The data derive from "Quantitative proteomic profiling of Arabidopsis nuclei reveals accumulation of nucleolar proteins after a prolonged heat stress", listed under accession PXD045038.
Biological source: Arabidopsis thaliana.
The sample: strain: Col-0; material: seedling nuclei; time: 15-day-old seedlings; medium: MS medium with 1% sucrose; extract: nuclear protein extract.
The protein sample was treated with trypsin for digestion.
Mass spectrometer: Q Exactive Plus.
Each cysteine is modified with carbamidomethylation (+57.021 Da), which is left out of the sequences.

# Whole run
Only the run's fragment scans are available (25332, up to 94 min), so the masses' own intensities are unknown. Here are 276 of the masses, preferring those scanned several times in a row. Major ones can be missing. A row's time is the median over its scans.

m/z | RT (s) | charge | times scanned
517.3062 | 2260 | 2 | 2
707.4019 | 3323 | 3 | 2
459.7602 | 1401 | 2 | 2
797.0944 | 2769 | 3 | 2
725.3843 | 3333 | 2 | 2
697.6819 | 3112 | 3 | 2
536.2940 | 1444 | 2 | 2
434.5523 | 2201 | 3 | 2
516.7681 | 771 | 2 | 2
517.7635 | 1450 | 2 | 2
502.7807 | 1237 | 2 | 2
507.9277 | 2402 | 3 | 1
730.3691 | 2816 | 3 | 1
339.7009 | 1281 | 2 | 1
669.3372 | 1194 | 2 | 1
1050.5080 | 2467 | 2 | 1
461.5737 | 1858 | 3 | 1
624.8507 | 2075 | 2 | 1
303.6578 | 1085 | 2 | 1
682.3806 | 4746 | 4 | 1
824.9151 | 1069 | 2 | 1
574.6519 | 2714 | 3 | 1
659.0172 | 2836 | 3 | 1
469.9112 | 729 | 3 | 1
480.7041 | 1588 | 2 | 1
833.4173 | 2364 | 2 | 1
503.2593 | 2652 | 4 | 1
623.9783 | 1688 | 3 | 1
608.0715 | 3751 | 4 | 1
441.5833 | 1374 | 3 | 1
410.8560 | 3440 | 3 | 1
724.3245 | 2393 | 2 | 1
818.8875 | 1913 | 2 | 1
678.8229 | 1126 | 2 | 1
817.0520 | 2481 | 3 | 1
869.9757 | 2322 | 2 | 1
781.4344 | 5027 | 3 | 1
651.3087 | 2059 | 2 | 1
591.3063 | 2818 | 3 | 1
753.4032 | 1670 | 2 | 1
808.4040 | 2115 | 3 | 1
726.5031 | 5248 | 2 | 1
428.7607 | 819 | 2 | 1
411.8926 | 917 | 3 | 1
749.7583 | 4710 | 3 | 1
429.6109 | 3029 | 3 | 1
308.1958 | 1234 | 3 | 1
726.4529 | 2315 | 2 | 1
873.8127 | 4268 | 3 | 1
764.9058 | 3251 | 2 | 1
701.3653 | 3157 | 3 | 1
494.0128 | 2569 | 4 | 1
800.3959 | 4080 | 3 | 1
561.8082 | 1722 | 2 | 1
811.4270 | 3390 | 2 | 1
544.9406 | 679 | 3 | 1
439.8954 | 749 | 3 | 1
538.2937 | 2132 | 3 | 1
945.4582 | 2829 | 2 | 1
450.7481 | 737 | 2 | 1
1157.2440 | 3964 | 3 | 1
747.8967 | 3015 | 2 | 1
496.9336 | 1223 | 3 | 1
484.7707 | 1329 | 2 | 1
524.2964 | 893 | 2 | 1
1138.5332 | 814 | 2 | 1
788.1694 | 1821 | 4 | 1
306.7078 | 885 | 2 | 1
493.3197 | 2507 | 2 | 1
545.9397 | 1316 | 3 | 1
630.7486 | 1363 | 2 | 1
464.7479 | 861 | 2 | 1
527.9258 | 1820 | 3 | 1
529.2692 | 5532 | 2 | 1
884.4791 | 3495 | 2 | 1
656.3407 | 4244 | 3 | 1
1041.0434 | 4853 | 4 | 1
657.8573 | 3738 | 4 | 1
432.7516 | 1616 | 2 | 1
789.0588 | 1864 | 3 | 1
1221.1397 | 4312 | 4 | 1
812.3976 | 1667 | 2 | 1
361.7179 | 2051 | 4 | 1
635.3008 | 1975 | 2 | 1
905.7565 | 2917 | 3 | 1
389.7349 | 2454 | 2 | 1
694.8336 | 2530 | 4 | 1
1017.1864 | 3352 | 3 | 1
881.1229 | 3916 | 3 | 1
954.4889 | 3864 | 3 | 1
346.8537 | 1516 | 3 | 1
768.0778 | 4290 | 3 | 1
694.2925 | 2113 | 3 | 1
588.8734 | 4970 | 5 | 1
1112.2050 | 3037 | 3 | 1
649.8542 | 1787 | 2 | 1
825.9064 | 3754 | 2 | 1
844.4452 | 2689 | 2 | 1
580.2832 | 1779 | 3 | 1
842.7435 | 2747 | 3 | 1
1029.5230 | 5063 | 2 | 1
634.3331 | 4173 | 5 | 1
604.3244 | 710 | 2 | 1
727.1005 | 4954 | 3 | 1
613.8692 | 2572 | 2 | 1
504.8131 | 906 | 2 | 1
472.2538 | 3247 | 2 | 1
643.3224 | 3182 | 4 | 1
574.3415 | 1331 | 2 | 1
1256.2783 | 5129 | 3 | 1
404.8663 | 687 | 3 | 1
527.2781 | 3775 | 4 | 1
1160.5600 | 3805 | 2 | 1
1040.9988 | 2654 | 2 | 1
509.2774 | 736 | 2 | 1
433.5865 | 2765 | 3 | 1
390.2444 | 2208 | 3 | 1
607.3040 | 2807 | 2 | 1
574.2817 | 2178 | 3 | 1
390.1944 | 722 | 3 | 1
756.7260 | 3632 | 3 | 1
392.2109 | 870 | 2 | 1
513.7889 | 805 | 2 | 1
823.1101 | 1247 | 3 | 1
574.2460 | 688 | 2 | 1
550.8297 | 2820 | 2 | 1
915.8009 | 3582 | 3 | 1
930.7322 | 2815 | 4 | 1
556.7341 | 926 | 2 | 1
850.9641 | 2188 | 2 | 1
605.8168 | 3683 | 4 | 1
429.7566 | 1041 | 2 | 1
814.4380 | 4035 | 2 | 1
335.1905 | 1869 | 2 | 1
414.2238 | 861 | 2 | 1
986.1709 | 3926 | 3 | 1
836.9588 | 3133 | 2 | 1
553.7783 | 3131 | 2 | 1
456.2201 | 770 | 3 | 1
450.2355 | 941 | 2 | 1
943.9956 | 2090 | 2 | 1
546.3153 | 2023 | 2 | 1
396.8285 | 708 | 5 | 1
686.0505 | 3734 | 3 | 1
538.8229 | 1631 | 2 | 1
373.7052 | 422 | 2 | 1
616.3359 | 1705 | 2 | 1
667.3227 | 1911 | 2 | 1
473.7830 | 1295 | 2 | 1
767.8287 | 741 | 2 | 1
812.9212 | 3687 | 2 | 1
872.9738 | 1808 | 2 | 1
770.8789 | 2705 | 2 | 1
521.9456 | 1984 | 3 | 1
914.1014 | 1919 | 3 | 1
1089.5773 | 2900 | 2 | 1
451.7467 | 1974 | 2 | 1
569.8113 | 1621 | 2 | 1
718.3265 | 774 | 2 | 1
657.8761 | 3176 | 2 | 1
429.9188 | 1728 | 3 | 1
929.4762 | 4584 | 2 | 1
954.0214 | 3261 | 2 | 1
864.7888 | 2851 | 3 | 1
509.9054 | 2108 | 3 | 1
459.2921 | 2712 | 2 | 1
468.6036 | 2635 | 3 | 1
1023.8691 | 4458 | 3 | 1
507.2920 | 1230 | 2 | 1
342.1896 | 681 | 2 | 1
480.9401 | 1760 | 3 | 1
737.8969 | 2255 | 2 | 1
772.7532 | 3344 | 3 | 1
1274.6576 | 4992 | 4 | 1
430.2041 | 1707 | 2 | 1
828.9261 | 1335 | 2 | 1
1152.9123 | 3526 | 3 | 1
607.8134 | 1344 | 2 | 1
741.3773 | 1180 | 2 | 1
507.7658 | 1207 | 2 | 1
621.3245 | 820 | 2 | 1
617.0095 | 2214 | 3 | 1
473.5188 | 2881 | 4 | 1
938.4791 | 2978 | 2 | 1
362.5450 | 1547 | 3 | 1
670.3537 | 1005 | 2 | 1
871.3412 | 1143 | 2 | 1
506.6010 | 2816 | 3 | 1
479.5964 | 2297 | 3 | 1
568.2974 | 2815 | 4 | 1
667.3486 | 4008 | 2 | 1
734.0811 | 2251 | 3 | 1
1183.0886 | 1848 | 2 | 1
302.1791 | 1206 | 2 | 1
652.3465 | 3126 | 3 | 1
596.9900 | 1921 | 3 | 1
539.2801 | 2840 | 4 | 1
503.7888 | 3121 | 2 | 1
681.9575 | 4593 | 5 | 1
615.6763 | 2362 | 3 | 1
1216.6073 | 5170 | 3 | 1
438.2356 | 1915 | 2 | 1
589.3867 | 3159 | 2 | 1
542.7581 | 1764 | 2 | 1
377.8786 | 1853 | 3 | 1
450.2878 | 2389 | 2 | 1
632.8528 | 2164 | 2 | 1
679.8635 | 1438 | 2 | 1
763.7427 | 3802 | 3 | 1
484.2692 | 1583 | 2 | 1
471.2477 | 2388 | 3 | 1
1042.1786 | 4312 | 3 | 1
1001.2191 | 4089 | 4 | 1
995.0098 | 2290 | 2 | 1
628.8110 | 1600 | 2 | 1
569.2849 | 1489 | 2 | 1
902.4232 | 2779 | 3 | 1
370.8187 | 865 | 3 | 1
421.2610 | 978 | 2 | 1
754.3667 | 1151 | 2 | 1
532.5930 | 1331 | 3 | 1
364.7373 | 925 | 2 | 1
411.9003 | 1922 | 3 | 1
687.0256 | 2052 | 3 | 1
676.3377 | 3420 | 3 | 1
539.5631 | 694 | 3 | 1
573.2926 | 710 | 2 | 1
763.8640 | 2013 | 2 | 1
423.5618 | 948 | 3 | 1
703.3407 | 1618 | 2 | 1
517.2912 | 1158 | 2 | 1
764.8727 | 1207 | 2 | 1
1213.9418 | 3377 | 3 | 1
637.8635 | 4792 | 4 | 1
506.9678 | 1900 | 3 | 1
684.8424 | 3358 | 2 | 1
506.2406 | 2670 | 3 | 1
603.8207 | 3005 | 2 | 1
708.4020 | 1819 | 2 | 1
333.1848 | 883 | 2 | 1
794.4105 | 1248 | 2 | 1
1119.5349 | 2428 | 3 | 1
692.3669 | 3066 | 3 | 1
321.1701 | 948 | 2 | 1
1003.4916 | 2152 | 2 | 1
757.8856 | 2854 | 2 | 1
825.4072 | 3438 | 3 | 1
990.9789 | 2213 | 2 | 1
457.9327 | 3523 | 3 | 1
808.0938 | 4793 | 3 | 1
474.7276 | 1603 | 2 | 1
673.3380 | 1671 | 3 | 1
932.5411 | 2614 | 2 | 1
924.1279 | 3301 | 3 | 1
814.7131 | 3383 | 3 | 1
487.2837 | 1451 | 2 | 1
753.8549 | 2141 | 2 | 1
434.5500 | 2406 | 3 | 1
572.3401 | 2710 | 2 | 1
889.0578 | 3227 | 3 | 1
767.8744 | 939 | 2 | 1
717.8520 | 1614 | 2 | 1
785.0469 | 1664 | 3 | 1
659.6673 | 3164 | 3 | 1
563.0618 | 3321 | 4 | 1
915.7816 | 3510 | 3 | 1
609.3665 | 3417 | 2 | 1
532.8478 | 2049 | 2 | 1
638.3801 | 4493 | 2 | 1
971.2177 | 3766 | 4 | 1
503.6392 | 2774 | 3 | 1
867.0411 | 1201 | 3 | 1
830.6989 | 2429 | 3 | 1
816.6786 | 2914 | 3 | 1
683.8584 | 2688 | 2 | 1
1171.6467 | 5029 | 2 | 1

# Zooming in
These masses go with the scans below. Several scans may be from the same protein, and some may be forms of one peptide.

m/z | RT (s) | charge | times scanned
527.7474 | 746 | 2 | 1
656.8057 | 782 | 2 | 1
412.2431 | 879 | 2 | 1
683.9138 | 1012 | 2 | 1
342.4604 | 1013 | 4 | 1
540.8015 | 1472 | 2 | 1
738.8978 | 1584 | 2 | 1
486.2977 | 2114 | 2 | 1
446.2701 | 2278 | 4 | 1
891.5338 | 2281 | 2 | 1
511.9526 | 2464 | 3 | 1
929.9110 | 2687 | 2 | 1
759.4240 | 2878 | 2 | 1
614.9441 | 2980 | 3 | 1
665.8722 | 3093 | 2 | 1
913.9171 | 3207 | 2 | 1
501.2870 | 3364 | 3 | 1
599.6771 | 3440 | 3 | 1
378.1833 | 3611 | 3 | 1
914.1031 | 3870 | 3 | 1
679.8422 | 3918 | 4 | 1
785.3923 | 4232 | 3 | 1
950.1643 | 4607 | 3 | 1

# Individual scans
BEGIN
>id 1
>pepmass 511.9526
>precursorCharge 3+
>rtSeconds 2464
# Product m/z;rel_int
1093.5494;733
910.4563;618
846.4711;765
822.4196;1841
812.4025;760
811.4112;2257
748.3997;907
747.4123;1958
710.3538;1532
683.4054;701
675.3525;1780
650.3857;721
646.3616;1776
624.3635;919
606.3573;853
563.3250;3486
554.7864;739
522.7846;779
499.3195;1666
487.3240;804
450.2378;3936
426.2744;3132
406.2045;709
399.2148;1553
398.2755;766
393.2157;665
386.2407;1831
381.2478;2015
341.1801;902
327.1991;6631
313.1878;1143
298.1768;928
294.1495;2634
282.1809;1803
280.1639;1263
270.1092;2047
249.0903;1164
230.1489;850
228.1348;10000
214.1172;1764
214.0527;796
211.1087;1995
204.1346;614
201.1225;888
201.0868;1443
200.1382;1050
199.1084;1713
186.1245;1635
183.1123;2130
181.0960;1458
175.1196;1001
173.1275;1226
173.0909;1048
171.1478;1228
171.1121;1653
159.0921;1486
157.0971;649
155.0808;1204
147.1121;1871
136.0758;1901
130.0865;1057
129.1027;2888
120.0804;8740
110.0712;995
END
Ranked matches:
1. LNVVPTVTM[Oxidation]LGVM[Oxidation]K (99%)
Source protein: V-type proton ATPase subunit D (VHA-D, Q9XGM1)
Annotation: y1-H2O (129.1027), y1-NH3 (130.0865), y1 (147.1121), a2 (200.1382), b2-NH3 (211.1087), b2 (228.1348), y2-CH4SO (230.1489), internal-VPT-H2O (280.1639), y2 (294.1495), internal-VPT (298.1768), internal-NVV (313.1878), b3 (327.1991), y4-CH4SO (386.2407), y3 (393.2157), a4 (398.2755), y7 2+ (406.2045), b4 (426.2744), y4 (450.2378), y5-CH4SO (499.3195), y10 2+ (554.7864), y5 (563.3250), b6-H2O (606.3573), b6 (624.3635), y6-CH4SO (646.3616), y6 (710.3538), y7 (811.4112), y8-CH4SO (846.4711), y8 (910.4563)

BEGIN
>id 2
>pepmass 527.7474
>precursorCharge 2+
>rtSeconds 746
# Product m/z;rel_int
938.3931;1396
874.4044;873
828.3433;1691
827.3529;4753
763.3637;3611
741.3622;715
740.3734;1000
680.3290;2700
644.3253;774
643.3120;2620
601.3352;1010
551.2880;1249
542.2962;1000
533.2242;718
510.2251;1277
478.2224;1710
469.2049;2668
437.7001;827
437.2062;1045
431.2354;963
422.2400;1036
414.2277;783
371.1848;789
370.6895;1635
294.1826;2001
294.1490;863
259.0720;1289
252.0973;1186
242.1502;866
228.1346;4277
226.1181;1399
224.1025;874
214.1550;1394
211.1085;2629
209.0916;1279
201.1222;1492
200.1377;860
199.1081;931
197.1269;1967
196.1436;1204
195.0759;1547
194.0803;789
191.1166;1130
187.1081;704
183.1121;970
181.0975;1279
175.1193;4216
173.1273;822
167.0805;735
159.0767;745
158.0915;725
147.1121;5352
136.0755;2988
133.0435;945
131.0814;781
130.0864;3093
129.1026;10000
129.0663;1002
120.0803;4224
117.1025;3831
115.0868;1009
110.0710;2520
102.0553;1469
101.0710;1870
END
Ranked matches:
1. VQM[Oxidation]EEQFK (99%)
Source protein: Eukaryotic translation initiation factor 3 subunit K (TIF3K1, Q9SZA3)
Annotation: imm. Q (101.0710), imm. E (102.0553), imm. F (120.0803), y1-H2O (129.1026), y1-NH3 (130.0864), y1 (147.1121), a2 (200.1377), b2-NH3 (211.1085), b2 (228.1346), y2 (294.1826), y3 (422.2400), y7-H2O 2+ (469.2049), y7 2+ (478.2224), y4 (551.2880), y5 (680.3290), y6-CH4SO (763.3637), y6 (827.3529), y7-NH3 (938.3931)

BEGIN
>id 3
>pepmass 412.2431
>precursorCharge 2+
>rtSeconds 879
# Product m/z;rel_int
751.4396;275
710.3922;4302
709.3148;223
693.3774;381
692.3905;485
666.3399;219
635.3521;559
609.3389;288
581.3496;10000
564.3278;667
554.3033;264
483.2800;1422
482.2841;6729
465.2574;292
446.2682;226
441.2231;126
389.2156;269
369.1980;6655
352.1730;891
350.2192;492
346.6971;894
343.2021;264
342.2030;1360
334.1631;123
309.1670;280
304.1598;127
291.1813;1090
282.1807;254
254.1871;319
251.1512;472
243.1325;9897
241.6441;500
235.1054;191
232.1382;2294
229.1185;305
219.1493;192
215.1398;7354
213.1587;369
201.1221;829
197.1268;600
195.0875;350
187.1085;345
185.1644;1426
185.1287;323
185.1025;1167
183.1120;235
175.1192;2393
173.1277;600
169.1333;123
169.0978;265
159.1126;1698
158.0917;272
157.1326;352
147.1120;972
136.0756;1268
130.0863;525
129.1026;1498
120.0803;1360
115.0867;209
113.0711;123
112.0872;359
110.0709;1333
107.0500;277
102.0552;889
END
Ranked matches:
1. EVLIHGR (55%)
Annotation: a1 (102.0552), imm. H (110.0709), imm. R-NH3 (112.0872), y1-NH3 (158.0917), y1 (175.1192), a2 (201.1221), b2 (229.1185), y2 (232.1382), y4 2+ (241.6441), b3 (342.2030), y3-NH3 (352.1730), y3 (369.1980), y4-NH3 (465.2574), y4 (482.2841)

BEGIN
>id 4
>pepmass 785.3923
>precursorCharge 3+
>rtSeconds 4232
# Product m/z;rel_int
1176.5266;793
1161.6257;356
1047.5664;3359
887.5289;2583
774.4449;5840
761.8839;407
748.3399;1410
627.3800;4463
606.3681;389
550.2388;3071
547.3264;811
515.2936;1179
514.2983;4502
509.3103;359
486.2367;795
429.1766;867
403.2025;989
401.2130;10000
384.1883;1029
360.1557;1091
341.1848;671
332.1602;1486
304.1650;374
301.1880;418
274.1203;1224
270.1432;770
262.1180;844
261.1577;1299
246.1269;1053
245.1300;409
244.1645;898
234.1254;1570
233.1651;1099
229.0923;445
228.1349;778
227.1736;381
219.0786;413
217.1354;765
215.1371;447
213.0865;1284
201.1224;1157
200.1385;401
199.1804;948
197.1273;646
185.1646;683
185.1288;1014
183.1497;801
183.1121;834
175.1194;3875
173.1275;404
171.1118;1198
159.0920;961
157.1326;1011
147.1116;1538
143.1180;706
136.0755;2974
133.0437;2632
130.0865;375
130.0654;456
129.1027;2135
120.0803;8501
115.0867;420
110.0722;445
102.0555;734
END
Ranked matches:
1. ALM[Oxidation]AM[Oxidation]PTPDFSLCLFLIPER (99%)
Source protein: Eukaryotic translation initiation factor 3 subunit K (TIF3K1, Q9SZA3)
Annotation: imm. E (102.0555), imm. F (120.0803), imm. C(cam) (133.0437), a2 (157.1326), internal-SL-CO (173.1275), y1 (175.1194), internal-SL-H2O (183.1121), b2 (185.1288), internal-LI-CO (199.1804), internal-SL (201.1224), internal-PD (213.0865), internal-M[Oxidation]A (219.0786), internal-LI (227.1736), internal-LF-CO (233.1651), internal-LC-CO (246.1269), internal-LF (261.1577), internal-LC (274.1203), y2 (304.1650), b3 (332.1602), internal-PDF (360.1557), y3-NH3 (384.1883), y3 (401.2130), b4 (403.2025), b5-CH4SO (486.2367), y4 (514.2983), b5 (550.2388), y5 (627.3800), b7 (748.3399), y6 (774.4449), y7 (887.5289), y8 (1047.5664), b11-H2O (1176.5266)

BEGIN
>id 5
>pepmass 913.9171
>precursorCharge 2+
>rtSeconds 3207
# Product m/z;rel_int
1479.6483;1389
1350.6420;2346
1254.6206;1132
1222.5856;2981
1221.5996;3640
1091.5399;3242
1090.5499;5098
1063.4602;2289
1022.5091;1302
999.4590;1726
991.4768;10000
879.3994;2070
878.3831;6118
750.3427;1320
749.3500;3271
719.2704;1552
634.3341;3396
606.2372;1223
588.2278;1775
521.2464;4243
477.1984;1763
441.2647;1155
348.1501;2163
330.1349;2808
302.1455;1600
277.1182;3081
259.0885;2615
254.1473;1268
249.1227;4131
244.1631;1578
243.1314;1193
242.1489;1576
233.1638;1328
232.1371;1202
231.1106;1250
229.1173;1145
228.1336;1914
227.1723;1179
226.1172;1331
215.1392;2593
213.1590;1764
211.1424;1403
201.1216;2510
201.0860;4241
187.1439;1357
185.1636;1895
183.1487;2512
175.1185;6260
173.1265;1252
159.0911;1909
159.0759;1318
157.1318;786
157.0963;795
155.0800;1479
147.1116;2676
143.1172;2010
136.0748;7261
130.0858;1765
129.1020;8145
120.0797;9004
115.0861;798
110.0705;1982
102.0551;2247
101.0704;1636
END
Ranked matches:
1. EFAEEMVLEDISMQR (99%)
Source protein: V-type proton ATPase subunit D (VHA-D, Q9XGM1)
Annotation: imm. Q (101.0704), a1 (102.0551), imm. F (120.0797), y1 (175.1185), a2 (249.1227), b2 (277.1182), b3 (348.1501), b4 (477.1984), y4 (521.2464), b5-H2O (588.2278), b5 (606.2372), y5 (634.3341), b6-H2O (719.2704), y6 (749.3500), y8 (991.4768), y9 (1090.5499), y10 (1221.5996), y11 (1350.6420)

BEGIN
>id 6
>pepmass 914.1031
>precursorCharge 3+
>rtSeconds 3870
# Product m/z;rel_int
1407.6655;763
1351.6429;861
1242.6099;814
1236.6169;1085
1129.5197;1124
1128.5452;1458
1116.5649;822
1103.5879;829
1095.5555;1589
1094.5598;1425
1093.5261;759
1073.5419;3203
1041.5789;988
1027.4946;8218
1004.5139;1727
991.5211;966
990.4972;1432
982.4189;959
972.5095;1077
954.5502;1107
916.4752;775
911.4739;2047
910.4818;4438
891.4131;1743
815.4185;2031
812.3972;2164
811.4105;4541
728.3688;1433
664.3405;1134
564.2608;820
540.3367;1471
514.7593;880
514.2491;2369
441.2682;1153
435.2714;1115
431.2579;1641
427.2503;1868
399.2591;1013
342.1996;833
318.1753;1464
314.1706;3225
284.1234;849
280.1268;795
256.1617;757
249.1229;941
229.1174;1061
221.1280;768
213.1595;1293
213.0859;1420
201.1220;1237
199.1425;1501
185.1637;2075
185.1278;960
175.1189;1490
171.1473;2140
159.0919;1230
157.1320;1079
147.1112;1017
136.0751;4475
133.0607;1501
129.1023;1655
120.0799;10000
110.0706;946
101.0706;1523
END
Ranked matches:
1. FSQMFHLISNQGNYYVFNDIFR (90%)
Source protein: Nuclear transport factor 2A (NTF2A, Q9FZK4)
Annotation: imm. Q (101.0706), imm. H (110.0706), imm. F (120.0799), imm. Y (136.0751), y1 (175.1189), y3 (435.2714), y5 (664.3405), y6 (811.4105), b7 (891.4131), y7 (910.4818), b8 (1004.5139), y8 (1073.5419), y9 (1236.6169), y11 (1407.6655)

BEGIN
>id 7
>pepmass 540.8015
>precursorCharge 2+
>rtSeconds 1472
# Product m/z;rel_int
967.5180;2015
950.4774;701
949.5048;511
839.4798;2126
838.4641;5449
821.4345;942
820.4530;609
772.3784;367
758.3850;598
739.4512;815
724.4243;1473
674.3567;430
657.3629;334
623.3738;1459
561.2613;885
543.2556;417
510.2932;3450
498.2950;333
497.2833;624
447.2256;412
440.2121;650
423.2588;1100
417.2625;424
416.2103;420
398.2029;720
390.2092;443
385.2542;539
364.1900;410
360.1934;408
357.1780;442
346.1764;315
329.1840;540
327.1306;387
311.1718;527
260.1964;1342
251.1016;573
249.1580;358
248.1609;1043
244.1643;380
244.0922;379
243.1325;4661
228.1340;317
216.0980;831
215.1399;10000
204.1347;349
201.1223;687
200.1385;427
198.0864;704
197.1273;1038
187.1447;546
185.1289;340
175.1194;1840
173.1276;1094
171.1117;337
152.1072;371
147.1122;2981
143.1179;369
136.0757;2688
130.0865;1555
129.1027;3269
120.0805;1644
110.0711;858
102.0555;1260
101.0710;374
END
Ranked matches:
1. LENTISYIK (99%)
Source protein: V-type proton ATPase subunit D (VHA-D, Q9XGM1)
Annotation: imm. E (102.0555), y1-H2O (129.1027), y1-NH3 (130.0865), imm. Y (136.0757), y1 (147.1122), internal-IS-CO (173.1276), internal-NT-H2O (198.0864), internal-IS (201.1223), a2 (215.1399), internal-NT (216.0980), b2 (243.1325), internal-EN (244.0922), internal-SY (251.1016), y2 (260.1964), a3 (329.1840), b3 (357.1780), internal-NTIS (416.2103), y3 (423.2588), b4-H2O (440.2121), y4 (510.2932), y5 (623.3738), y6 (724.4243), y7-H2O (820.4530), y7-NH3 (821.4345), y7 (838.4641), y8-H2O (949.5048), y8-NH3 (950.4774), y8 (967.5180)

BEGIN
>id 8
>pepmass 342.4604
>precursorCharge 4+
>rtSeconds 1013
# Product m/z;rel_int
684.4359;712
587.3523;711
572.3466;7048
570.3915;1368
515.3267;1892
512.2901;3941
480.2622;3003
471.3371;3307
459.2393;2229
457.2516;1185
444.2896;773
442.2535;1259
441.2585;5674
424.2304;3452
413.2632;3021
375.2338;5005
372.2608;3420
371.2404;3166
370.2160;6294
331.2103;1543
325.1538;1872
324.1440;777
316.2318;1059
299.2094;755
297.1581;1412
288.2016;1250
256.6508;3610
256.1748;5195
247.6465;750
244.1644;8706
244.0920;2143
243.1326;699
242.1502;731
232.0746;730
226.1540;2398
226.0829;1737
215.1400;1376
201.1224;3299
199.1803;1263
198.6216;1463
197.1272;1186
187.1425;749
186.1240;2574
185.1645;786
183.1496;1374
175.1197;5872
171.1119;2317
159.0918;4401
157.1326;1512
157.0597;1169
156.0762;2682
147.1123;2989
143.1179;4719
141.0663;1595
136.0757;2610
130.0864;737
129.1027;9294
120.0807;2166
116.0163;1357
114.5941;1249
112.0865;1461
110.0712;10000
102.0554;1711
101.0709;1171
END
Ranked matches:
1. RVNALENVVKPK (99%)
Source protein: V-type proton ATPase subunit D (VHA-D, Q9XGM1)
Annotation: imm. E (102.0554), imm. R-NH3 (112.0865), b2-NH3 2+ (120.0807), y1-H2O (129.1027), y1-NH3 (130.0864), y1 (147.1123), y2-H2O (226.1540), y2 (244.1644), b2 (256.1748), b3 (370.2160), y3 (372.2608), a4 (413.2632), b4-NH3 (424.2304), b4 (441.2585), y4 (471.3371), y5 (570.3915), y6 (684.4359)

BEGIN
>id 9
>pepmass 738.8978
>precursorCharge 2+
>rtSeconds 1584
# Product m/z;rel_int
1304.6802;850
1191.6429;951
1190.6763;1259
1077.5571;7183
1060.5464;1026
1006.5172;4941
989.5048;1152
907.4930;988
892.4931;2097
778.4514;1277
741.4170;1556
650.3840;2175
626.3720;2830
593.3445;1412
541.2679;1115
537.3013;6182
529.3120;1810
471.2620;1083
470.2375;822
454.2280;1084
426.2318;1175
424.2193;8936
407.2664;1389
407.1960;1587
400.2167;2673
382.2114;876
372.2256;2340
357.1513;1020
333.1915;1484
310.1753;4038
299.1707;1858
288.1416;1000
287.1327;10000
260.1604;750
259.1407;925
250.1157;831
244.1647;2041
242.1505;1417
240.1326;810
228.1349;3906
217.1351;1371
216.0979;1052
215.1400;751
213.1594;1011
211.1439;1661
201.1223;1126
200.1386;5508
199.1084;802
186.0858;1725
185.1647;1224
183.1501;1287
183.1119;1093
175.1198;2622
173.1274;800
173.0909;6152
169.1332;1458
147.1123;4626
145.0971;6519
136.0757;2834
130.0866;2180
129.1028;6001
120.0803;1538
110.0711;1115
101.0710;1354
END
Ranked matches:
1. TANLANNQIINYK (99%)
Source protein: Clathrin heavy chain 2 (CHC2, Q0WLB5) (or a close relative)
Annotation: imm. Q (101.0710), y1-H2O (129.1028), y1-NH3 (130.0866), imm. Y (136.0757), a2 (145.0971), y1 (147.1123), b2 (173.0909), internal-AN (186.0858), internal-NL-CO (200.1386), internal-NL (228.1349), internal-QI (242.1505), a3 (259.1407), b3 (287.1327), internal-ANL (299.1707), y2 (310.1753), internal-NNQ (357.1513), a4 (372.2256), b4-H2O (382.2114), b4 (400.2167), y3-NH3 (407.1960), y3 (424.2193), b5-NH3 (454.2280), internal-NNQI (470.2375), b5 (471.2620), y4 (537.3013), y5 (650.3840), y6 (778.4514), y7 (892.4931), y8-NH3 (989.5048), y8 (1006.5172), y9-NH3 (1060.5464), y9 (1077.5571), y10 (1190.6763), y11 (1304.6802)

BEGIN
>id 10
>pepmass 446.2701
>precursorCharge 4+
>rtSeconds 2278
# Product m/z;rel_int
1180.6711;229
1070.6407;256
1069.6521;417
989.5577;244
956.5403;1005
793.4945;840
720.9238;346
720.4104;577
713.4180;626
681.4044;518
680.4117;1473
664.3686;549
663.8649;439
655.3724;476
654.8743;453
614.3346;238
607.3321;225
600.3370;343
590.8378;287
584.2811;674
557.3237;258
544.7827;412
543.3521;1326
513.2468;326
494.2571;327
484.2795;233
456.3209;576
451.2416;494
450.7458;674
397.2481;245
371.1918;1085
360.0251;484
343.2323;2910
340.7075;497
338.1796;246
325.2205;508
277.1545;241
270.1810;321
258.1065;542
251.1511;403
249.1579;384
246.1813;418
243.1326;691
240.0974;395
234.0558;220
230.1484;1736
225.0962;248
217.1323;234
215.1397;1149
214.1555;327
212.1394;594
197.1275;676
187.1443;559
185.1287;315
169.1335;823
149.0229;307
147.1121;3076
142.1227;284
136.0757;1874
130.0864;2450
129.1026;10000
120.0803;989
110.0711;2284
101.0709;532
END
Ranked matches:
1. ITKLEQIYLHSLPVK (70%)
2. ITKIEQIYLHSLPVK (25%)
Source protein: Small ribosomal subunit protein uS5y/uS5u/uS5v (RPS2B, Q93VB8) (or a close relative)
Annotation for the leading candidate: imm. Q (101.0709), imm. H (110.0711), y1-H2O (129.1026), y1-NH3 (130.0864), imm. Y (136.0757), y1 (147.1121), a2 (187.1443), b2-H2O (197.1275), internal-TK-H2O (212.1394), b2 (215.1397), internal-HS (225.0962), internal-TK (230.1484), internal-EQ-H2O (240.0974), internal-LE (243.1326), y2 (246.1813), internal-IY-CO (249.1579), internal-LH (251.1511), internal-EQ (258.1065), internal-IY (277.1545), b3-H2O (325.2205), internal-LHS (338.1796), y6 2+ (340.7075), b3 (343.2323), internal-LEQ (371.1918), y7 2+ (397.2481), b4 (456.3209), internal-LEQI (484.2795), y5 (543.3521), y10-NH3 2+ (590.8378), b11-H2O 2+ (654.8743), b11-NH3 2+ (655.3724), b11 2+ (663.8649), b11 2+ 13C (664.3686), y6 (680.4117), b6 (713.4180), b12 2+ (720.4104), y7 (793.4945), y8 (956.5403), b8 (989.5577), y9 (1069.6521), y10-NH3 (1180.6711)

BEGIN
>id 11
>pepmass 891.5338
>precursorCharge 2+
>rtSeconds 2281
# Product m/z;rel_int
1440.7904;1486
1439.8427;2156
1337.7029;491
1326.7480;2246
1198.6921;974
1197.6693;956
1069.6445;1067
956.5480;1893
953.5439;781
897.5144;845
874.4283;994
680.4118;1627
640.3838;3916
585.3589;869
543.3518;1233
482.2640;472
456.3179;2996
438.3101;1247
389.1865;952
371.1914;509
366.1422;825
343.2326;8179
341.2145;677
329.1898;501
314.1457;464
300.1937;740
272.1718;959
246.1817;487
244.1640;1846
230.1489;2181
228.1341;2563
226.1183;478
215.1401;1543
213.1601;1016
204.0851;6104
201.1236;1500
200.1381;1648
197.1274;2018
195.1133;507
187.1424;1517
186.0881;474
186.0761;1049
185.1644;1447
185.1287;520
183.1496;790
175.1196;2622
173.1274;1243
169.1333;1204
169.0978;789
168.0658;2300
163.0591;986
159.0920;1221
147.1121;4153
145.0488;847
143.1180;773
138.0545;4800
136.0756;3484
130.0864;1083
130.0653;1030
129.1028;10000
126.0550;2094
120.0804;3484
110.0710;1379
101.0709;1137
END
Ranked matches:
1. ITKLEQIYLHSLPVK (70%)
2. ITKIEQIYLHSLPVK (25%)
Source protein: Small ribosomal subunit protein uS5y/uS5u/uS5v (RPS2B, Q93VB8) (or a close relative)
Annotation for the leading candidate: imm. Q (101.0709), imm. H (110.0710), y1-H2O (129.1028), y1-NH3 (130.0864), imm. Y (136.0756), y1 (147.1121), a2 (187.1424), b2-H2O (197.1274), b2 (215.1401), y2 (246.1817), b3 (343.2326), internal-LEQ (371.1914), b4-H2O (438.3101), b4 (456.3179), y5 (543.3518), b5 (585.3589), y6 (680.4118), y8 (956.5480), y9 (1069.6445), b11 (1326.7480), b12 (1439.8427)

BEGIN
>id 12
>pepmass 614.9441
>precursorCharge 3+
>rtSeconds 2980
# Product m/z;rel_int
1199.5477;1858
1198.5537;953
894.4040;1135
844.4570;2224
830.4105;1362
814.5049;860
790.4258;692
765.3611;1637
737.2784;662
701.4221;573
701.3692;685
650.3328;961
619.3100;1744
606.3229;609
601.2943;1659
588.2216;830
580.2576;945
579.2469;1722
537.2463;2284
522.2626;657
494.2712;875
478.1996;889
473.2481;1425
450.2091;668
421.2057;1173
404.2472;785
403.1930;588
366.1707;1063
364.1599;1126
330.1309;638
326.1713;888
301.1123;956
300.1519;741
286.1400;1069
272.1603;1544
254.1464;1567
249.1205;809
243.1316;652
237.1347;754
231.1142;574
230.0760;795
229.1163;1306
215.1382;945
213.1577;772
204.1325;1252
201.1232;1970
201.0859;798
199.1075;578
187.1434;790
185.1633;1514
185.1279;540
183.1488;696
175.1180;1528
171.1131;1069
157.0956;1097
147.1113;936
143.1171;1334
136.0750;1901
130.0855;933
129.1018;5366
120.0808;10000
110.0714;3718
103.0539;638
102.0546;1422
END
Compared with scan 5, the neutral mass is about 15.99 Da heavier. Shared peaks include that scan's y1. Moved by the same mass: scan 5's y4 to 537.2463, y5 to 650.3328.
Ranked matches:
1. EFAEEMVLEDISM[Oxidation]QR (99%)
Source protein: V-type proton ATPase subunit D (VHA-D, Q9XGM1)
Annotation: a1 (102.0546), imm. F (120.0808), y1 (175.1180), a2 (249.1205), internal-AEE (330.1309), y3 (450.2091), y4-CH4SO (473.2481), y4 (537.2463), b5-H2O (588.2216), y10 2+ (619.3100), y5 (650.3328), b6 (737.2784), y6 (765.3611), y7 (894.4040)

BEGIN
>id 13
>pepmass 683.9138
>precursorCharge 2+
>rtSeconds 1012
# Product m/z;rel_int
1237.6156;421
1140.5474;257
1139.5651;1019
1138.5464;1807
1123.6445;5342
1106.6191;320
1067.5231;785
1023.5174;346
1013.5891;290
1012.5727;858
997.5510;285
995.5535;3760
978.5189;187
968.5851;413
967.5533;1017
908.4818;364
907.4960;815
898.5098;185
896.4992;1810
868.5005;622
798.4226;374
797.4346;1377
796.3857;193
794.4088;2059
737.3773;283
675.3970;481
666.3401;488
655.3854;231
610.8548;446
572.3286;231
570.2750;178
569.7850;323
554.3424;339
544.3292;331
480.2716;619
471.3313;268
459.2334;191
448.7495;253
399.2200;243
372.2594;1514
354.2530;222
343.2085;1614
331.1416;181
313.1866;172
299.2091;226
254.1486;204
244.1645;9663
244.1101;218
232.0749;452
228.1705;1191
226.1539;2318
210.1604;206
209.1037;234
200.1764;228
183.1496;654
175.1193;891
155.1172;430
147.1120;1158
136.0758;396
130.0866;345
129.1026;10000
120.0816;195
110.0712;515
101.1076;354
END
Same neutral mass as scan 8, at another charge and at about the same time. The peaks in common include scan 8's y1, y2, y3 and y4.
Ranked matches:
1. RVNALENVVKPK (99%)
Source protein: V-type proton ATPase subunit D (VHA-D, Q9XGM1)
Annotation: imm. K (101.1076), y1-H2O (129.1026), y1-NH3 (130.0866), y1 (147.1120), y2-H2O (226.1539), y2 (244.1645), internal-NVV (313.1866), y3 (372.2594), b7 2+ (399.2200), b8 2+ (448.7495), y4 (471.3313), b5 (554.3424), b11 2+ (610.8548), p-NH3 2+ (675.3970), b7 (797.4346), a8 (868.5005), b8 (896.4992), b9-NH3 (978.5189), b9 (995.5535), b10-NH3 (1106.6191), b10 (1123.6445)
Another precursor seems to contribute: KVACIGAWHPAR (2+), giving y1 (175.1193), b2 (228.1705), b3 (299.2091), y3 (343.2085), b4 (459.2334), y5 (666.3401), y6 (737.3773), y7 (794.4088), b9 (1023.5174), y9 (1067.5231), y10 (1138.5464), y11 (1237.6156)

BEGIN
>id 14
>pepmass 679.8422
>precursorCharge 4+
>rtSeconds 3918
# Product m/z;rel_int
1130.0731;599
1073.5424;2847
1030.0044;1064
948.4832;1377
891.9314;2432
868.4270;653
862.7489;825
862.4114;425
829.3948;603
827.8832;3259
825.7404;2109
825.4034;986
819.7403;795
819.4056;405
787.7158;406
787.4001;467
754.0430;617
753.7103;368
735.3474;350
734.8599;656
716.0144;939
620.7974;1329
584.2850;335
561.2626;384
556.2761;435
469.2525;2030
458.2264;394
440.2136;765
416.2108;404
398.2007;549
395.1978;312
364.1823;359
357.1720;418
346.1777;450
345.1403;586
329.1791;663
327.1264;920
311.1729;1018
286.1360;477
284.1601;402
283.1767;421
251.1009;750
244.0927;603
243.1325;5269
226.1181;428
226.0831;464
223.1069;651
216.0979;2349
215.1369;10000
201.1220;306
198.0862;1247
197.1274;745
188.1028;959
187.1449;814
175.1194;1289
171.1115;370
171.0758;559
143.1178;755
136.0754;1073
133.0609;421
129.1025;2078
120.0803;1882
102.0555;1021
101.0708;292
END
Ranked matches:
1. LENTISYIKGELDELEREDFFR (99%)
Source protein: V-type proton ATPase subunit D (VHA-D, Q9XGM1)
Annotation: imm. E (102.0555), imm. F (120.0803), imm. Y (136.0754), y1 (175.1194), internal-NT-CO (188.1028), internal-NT-H2O (198.0862), internal-IS (201.1220), a2 (215.1369), internal-NT (216.0979), internal-SY-CO (223.1069), internal-EN-H2O (226.0831), b2 (243.1325), internal-EN (244.0927), internal-SY (251.1009), internal-ENT-H2O (327.1264), a3 (329.1791), internal-ENT (345.1403), b3 (357.1720), internal-ISY (364.1823), internal-NTIS (416.2108), b4-H2O (440.2136), b4 (458.2264), y3 (469.2525), y8 2+ (556.2761), y4 (584.2850), y9 2+ (620.7974), y17 3+ (716.0144), y11 2+ (734.8599), y18 3+ (753.7103), y18 3+ 13C (754.0430), y19 3+ (787.4001), y20 3+ (825.4034), y20 3+ 13C (825.7404), y13 2+ (827.8832), y21 3+ (868.4270), y14 2+ (891.9314), y15 2+ (948.4832), y16 2+ (1030.0044), y17 2+ (1073.5424), y18 2+ (1130.0731)

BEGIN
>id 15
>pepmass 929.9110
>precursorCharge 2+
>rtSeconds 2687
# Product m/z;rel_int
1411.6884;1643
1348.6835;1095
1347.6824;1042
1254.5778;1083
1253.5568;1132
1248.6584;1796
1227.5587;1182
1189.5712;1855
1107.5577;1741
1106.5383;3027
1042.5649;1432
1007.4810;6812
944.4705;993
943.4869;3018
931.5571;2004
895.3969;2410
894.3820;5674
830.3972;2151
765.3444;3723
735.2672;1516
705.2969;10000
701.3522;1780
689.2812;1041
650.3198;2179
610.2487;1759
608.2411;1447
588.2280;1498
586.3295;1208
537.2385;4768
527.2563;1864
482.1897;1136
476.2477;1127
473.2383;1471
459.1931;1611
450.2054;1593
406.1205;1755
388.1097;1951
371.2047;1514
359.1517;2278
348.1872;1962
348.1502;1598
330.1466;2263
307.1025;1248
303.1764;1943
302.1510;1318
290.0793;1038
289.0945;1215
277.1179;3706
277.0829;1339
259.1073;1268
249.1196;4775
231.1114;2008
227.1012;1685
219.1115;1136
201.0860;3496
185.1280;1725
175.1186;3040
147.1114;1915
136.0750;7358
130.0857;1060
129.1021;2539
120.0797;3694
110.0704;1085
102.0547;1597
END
Compared with scan 12, this peptide measures about 16.00 Da heavier. Shared peaks include that scan's y1, y3, y4, y5 and y6.
Ranked matches:
1. EFAEEM[Oxidation]VLEDISM[Oxidation]QR (99%)
Source protein: V-type proton ATPase subunit D (VHA-D, Q9XGM1)
Annotation: a1 (102.0547), imm. F (120.0797), y1 (175.1186), a2 (249.1196), b2-H2O (259.1073), b2 (277.1179), y2 (303.1764), b3-H2O (330.1466), b3 (348.1502), internal-EEM[Oxidation]-H2O (388.1097), internal-EEM[Oxidation] (406.1205), y3 (450.2054), b4-H2O (459.1931), y4-CH4SO (473.2383), y4 (537.2385), b5-H2O (588.2280), y5 (650.3198), y6-CH4SO (701.3522), b6-H2O (735.2672), y6 (765.3444), y7 (894.3820), y8 (1007.4810), y9 (1106.5383), y10-CH4SO (1189.5712), y10 (1253.5568)

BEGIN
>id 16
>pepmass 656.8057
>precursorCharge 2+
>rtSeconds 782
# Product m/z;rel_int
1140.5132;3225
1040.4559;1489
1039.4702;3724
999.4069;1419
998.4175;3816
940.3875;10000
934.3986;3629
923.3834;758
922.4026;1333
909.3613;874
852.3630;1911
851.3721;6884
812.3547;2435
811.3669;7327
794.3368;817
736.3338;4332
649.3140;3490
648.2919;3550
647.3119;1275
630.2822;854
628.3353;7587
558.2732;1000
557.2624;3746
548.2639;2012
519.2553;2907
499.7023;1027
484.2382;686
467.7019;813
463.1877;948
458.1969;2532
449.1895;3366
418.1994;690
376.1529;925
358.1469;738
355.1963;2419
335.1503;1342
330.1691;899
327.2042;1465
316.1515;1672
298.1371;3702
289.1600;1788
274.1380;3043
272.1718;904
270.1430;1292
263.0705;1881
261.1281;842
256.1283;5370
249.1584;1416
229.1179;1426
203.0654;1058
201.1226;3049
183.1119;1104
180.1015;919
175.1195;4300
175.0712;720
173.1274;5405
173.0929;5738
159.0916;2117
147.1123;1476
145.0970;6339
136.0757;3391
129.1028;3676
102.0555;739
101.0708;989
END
Ranked matches:
1. TATDISSWEFR (30%)
Source protein: Uncharacterized protein (At5g60260, A0A654GCY8), if the peptide is right
Annotation: imm. E (102.0555), a2 (145.0970), imm. W (159.0916), b2 (173.0929), y1 (175.1195), b3-H2O (256.1283), b3 (274.1380), b5-H2O (484.2382), p-NH3 2+ (648.2919), y6-NH3 (794.3368), y6 (811.3669), y8 (1039.4702), y9 (1140.5132)

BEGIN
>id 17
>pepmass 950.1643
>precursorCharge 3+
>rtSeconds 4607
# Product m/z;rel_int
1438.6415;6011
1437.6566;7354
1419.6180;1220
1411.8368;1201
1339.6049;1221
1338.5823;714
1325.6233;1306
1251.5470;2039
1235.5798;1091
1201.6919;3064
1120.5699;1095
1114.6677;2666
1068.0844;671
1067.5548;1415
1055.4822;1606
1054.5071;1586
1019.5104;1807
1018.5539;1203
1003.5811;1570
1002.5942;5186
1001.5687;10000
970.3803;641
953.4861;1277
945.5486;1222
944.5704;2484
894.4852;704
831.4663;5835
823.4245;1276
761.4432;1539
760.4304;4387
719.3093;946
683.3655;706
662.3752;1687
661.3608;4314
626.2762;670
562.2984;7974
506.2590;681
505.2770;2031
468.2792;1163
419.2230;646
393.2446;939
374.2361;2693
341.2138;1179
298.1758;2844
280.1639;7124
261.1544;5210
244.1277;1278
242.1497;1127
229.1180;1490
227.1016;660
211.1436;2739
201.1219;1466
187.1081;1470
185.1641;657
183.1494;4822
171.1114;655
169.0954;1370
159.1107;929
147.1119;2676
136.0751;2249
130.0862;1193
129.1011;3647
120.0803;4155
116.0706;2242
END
Ranked matches:
1. VSPAIDHLDATDSDPLSLGLAVVGMLNK (99%)
Source protein: 12-oxophytodienoate reductase 3 (OPR3, Q9FUP0)
Annotation: y1-H2O (129.1011), y1-NH3 (130.0862), y1 (147.1119), a2 (159.1107), b2-H2O (169.0954), internal-LG (171.1114), internal-PL-CO (183.1494), b2 (187.1081), internal-LS (201.1219), internal-PL (211.1436), internal-ID (229.1180), internal-GLA (242.1497), y2-NH3 (244.1277), y2 (261.1544), internal-PLS-H2O (280.1639), internal-PLS (298.1758), internal-GLAV (341.2138), y3 (374.2361), b5 (468.2792), y4 (505.2770), y5 (562.2984), y6 (661.3608), y7 (760.4304), y8 (831.4663), y9 (944.5704), y10 (1001.5687), b10 (1019.5104), y11 (1114.6677), b11 (1120.5699), y12 (1201.6919), b12 (1235.5798), y14 (1411.8368), b14-H2O (1419.6180), b14 (1437.6566)

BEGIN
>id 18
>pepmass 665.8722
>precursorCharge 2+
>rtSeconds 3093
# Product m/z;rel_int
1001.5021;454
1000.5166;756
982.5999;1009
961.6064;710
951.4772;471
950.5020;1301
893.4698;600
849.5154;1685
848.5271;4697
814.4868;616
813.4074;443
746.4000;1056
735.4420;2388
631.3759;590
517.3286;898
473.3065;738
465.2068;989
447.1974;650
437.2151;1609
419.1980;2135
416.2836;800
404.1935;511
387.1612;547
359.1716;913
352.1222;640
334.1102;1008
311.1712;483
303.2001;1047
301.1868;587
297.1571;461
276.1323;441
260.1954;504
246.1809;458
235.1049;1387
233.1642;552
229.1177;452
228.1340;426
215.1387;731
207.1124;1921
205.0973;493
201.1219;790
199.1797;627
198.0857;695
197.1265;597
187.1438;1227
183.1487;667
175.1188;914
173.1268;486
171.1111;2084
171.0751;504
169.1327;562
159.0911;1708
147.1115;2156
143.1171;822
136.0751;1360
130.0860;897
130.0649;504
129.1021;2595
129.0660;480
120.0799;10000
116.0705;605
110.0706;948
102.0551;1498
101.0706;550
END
Ranked matches: unidentified

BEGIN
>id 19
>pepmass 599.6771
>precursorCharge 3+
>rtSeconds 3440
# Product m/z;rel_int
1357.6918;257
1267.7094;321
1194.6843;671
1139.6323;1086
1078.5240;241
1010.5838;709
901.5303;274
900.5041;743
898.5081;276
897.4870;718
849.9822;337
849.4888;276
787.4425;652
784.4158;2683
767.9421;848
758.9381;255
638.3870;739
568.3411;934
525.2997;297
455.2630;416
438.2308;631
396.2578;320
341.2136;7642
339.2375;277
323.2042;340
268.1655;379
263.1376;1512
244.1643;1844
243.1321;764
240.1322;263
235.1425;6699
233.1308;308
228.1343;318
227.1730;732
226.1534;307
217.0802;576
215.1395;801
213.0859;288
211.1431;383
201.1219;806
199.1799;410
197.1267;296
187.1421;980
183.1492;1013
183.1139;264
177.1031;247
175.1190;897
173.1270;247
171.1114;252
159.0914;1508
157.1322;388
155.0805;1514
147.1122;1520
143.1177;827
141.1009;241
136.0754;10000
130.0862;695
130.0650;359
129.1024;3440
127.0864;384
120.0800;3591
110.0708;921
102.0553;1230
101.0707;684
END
Ranked matches:
1. VYGPIKELLSELNPPK (99%)
Source protein: Probable 2-oxoacid dependent dioxygenase (GSL-OH, Q9SKK4)
Annotation: imm. E (102.0553), internal-GP-CO (127.0864), y1-H2O (129.1024), y1-NH3 (130.0862), imm. Y (136.0754), y1 (147.1122), internal-GP (155.0805), y3 2+ (171.1114), internal-LS-CO (173.1270), internal-LS-H2O (183.1139), internal-PI-CO (183.1492), internal-LL-CO (199.1799), internal-LS (201.1219), internal-PI (211.1431), internal-EL-CO (215.1395), internal-SE (217.0802), y2-H2O (226.1534), internal-LL (227.1730), y4 2+ (228.1343), a2 (235.1425), internal-EL (243.1321), y2 (244.1643), b2 (263.1376), internal-GPI (268.1655), y3-H2O (323.2042), internal-PIK (339.2375), y3 (341.2136), internal-GPIK (396.2578), y4-NH3 (438.2308), y4 (455.2630), y5 (568.3411), y14-H2O 2+ (758.9381), y14 2+ (767.9421), y7 (784.4158), b7 (787.4425), y15 2+ (849.4888), y8 (897.4870), b8 (900.5041), y9 (1010.5838), y10 (1139.6323), y11 (1267.7094)

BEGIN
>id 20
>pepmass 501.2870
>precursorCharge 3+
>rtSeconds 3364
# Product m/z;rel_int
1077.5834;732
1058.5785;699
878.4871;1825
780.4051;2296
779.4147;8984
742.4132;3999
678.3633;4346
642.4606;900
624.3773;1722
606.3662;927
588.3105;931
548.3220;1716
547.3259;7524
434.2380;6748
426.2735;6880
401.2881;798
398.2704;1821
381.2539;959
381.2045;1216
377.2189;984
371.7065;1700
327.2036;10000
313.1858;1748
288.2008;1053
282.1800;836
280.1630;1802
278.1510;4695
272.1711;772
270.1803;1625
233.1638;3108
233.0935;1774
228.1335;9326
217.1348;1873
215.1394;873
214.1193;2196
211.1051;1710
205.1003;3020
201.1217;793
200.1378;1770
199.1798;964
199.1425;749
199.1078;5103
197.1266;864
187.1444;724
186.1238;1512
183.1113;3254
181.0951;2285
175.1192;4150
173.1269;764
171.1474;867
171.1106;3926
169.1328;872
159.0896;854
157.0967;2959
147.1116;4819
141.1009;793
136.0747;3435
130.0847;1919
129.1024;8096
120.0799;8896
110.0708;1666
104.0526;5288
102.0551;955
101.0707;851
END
Compared with scan 1, this peptide measures about 32.00 Da lighter. The peaks in common include that scan's b2, b3, b4, b6 and y1. Moved by the same mass: that scan's y6 to 678.3633, y7 to 779.4147.
Ranked matches:
1. LNVVPTVTMLGVMK (99%)
Source protein: V-type proton ATPase subunit D (VHA-D, Q9XGM1)
Annotation: imm. M (104.0526), y1-H2O (129.1024), y1-NH3 (130.0847), y1 (147.1116), internal-GV (157.0967), internal-VP-CO (169.1328), internal-LG (171.1106), internal-VV-CO (171.1474), internal-TV-CO (173.1269), internal-PT-H2O (181.0951), internal-TV-H2O (183.1113), internal-NV-CO (186.1238), internal-VP (197.1266), internal-PT (199.1078), internal-VV (199.1425), a2 (200.1378), internal-TV (201.1217), internal-TM-CO (205.1003), b2-NH3 (211.1051), internal-NV (214.1193), b2 (228.1335), internal-TM (233.0935), internal-LGV (270.1803), y2 (278.1510), internal-NVV (313.1858), b3 (327.2036), y3 (377.2189), y7-H2O 2+ (381.2045), b4 (426.2735), y4 (434.2380), y5 (547.3259), b6-H2O (606.3662), b6 (624.3773), y6 (678.3633), y7 (779.4147), y8 (878.4871), y10-H2O (1058.5785)

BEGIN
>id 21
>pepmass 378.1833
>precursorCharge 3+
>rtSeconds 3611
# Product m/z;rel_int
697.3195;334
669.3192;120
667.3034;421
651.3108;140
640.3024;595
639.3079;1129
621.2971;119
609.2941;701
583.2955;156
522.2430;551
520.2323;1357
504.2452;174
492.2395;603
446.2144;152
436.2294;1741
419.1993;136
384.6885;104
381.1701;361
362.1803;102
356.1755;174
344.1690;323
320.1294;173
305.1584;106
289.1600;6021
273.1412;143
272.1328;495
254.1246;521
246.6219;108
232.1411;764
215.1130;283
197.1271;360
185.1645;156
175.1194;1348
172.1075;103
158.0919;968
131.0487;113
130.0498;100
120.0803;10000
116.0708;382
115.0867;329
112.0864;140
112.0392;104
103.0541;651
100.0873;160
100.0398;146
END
Ranked matches: no confident match

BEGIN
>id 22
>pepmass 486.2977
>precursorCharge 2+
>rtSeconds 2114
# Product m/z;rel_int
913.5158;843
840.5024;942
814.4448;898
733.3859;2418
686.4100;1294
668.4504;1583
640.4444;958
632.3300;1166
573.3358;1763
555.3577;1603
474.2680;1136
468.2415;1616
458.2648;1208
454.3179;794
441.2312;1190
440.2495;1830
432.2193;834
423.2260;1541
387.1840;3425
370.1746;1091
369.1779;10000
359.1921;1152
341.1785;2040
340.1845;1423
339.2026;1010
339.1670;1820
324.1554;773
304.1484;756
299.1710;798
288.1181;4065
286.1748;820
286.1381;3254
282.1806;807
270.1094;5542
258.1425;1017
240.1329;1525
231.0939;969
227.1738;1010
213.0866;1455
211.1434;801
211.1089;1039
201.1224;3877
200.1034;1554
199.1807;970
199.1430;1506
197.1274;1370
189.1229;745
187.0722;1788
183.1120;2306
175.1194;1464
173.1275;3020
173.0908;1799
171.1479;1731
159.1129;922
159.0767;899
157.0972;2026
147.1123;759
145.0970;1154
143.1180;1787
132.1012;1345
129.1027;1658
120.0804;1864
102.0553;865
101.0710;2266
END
Ranked matches:
1. TALLVLEGR (90%)
Source protein: Protein LEAD-SENSITIVE 1 (PSE1, Q93V51)
Annotation: imm. E (102.0553), a2 (145.0970), b2 (173.0908), y1 (175.1194), b3 (286.1748), y4 (474.2680), y5 (573.3358), y6 (686.4100)

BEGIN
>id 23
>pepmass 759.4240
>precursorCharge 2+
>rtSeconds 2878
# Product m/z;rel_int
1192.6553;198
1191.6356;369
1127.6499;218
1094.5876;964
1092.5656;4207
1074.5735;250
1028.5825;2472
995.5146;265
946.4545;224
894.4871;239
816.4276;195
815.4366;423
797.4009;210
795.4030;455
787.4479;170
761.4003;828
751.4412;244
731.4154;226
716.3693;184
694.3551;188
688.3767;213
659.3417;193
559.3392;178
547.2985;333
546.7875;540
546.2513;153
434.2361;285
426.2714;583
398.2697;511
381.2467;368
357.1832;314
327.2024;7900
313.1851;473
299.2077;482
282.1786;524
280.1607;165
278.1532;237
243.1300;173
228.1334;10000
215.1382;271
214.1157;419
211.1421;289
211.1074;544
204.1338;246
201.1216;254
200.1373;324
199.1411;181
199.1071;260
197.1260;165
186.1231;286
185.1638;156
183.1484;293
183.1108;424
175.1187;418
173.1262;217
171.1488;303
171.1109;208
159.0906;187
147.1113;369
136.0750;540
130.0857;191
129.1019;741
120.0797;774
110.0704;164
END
Against scan 1, the neutral mass is about 16.00 Da lighter. Recurring here: that scan's b2, b3, b4 and y1. Moved by the same mass, divided by the ion's charge: that scan's y2 to 278.1532, y4 to 434.2361, y6 to 694.3551, y7 to 795.4030, y10 2+ to 546.7875.
Ranked matches:
1. LNVVPTVTM[Oxidation]LGVMK (99%)
Source protein: V-type proton ATPase subunit D (VHA-D, Q9XGM1)
Annotation: y1-H2O (129.1019), y1-NH3 (130.0857), y1 (147.1113), internal-LG (171.1109), internal-VV-CO (171.1488), internal-TV-CO (173.1262), internal-TV-H2O (183.1108), internal-NV-CO (186.1231), internal-VP (197.1260), internal-PT (199.1071), internal-VV (199.1411), a2 (200.1373), internal-TV (201.1216), b2-NH3 (211.1074), internal-NV (214.1157), b2 (228.1334), y2 (278.1532), a3 (299.2077), internal-NVV (313.1851), b3 (327.2024), a4 (398.2697), b4 (426.2714), y4 (434.2361), internal-PTVTM[Oxidation] (546.2513), y10 2+ (546.7875), internal-PTVTM[Oxidation]L (659.3417), y6 (694.3551), y7 (795.4030), y9 (995.5146), y10-H2O (1074.5735), y10 (1092.5656), y11 (1191.6356)

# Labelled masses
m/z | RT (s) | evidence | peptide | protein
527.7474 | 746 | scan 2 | VQM[Oxidation]EEQFK | TIF3K1
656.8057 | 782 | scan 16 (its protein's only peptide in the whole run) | TATDISSWEFR (only a guess) | Uncharacterized protein (A0A654GCY8), if the peptide is right (rests on one peptide)
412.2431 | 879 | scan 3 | EVLIHGR (uncertain) | -
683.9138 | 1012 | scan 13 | RVNALENVVKPK | VHA-D
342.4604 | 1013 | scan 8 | RVNALENVVKPK | VHA-D
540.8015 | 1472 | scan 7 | LENTISYIK | VHA-D
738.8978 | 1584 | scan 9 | TANLANNQIINYK | CHC2 (or a close relative)
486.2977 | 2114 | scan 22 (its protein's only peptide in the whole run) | TALLVLEGR | PSE1 (rests on one peptide)
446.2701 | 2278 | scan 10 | ITKLEQIYLHSLPVK (I or L uncertain) | RPS2B (or a close relative)
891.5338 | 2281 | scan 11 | ITKLEQIYLHSLPVK (I or L uncertain) | RPS2B (or a close relative)
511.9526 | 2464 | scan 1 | LNVVPTVTM[Oxidation]LGVM[Oxidation]K | VHA-D
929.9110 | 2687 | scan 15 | EFAEEM[Oxidation]VLEDISM[Oxidation]QR | VHA-D
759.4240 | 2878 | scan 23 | LNVVPTVTM[Oxidation]LGVMK | VHA-D
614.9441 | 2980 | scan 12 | EFAEEMVLEDISM[Oxidation]QR | VHA-D
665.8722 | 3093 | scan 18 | not assigned | -
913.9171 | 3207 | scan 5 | EFAEEMVLEDISMQR | VHA-D
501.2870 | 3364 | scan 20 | LNVVPTVTMLGVMK | VHA-D
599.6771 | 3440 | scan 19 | VYGPIKELLSELNPPK | GSL-OH
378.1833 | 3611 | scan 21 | not assigned | -
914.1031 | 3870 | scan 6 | FSQMFHLISNQGNYYVFNDIFR | NTF2A
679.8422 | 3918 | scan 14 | LENTISYIKGELDELEREDFFR | VHA-D
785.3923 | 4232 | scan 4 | ALM[Oxidation]AM[Oxidation]PTPDFSLCLFLIPER | TIF3K1
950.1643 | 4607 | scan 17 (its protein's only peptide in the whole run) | VSPAIDHLDATDSDPLSLGLAVVGMLNK | OPR3 (rests on one peptide)

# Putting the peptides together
- Scans 1, 5, 7, 8, 12, 13, 14, 15, 20 and 23: 5 peptides of V-type proton ATPase subunit D (VHA-D, Q9XGM1). These scans cover residues 8-21, 170-203 and 224-238 of its 261 residues.
- Scans 2 and 4: 2 peptides of Eukaryotic translation initiation factor 3 subunit K (TIF3K1, Q9SZA3). These scans cover residues 75-102 of its 226 residues.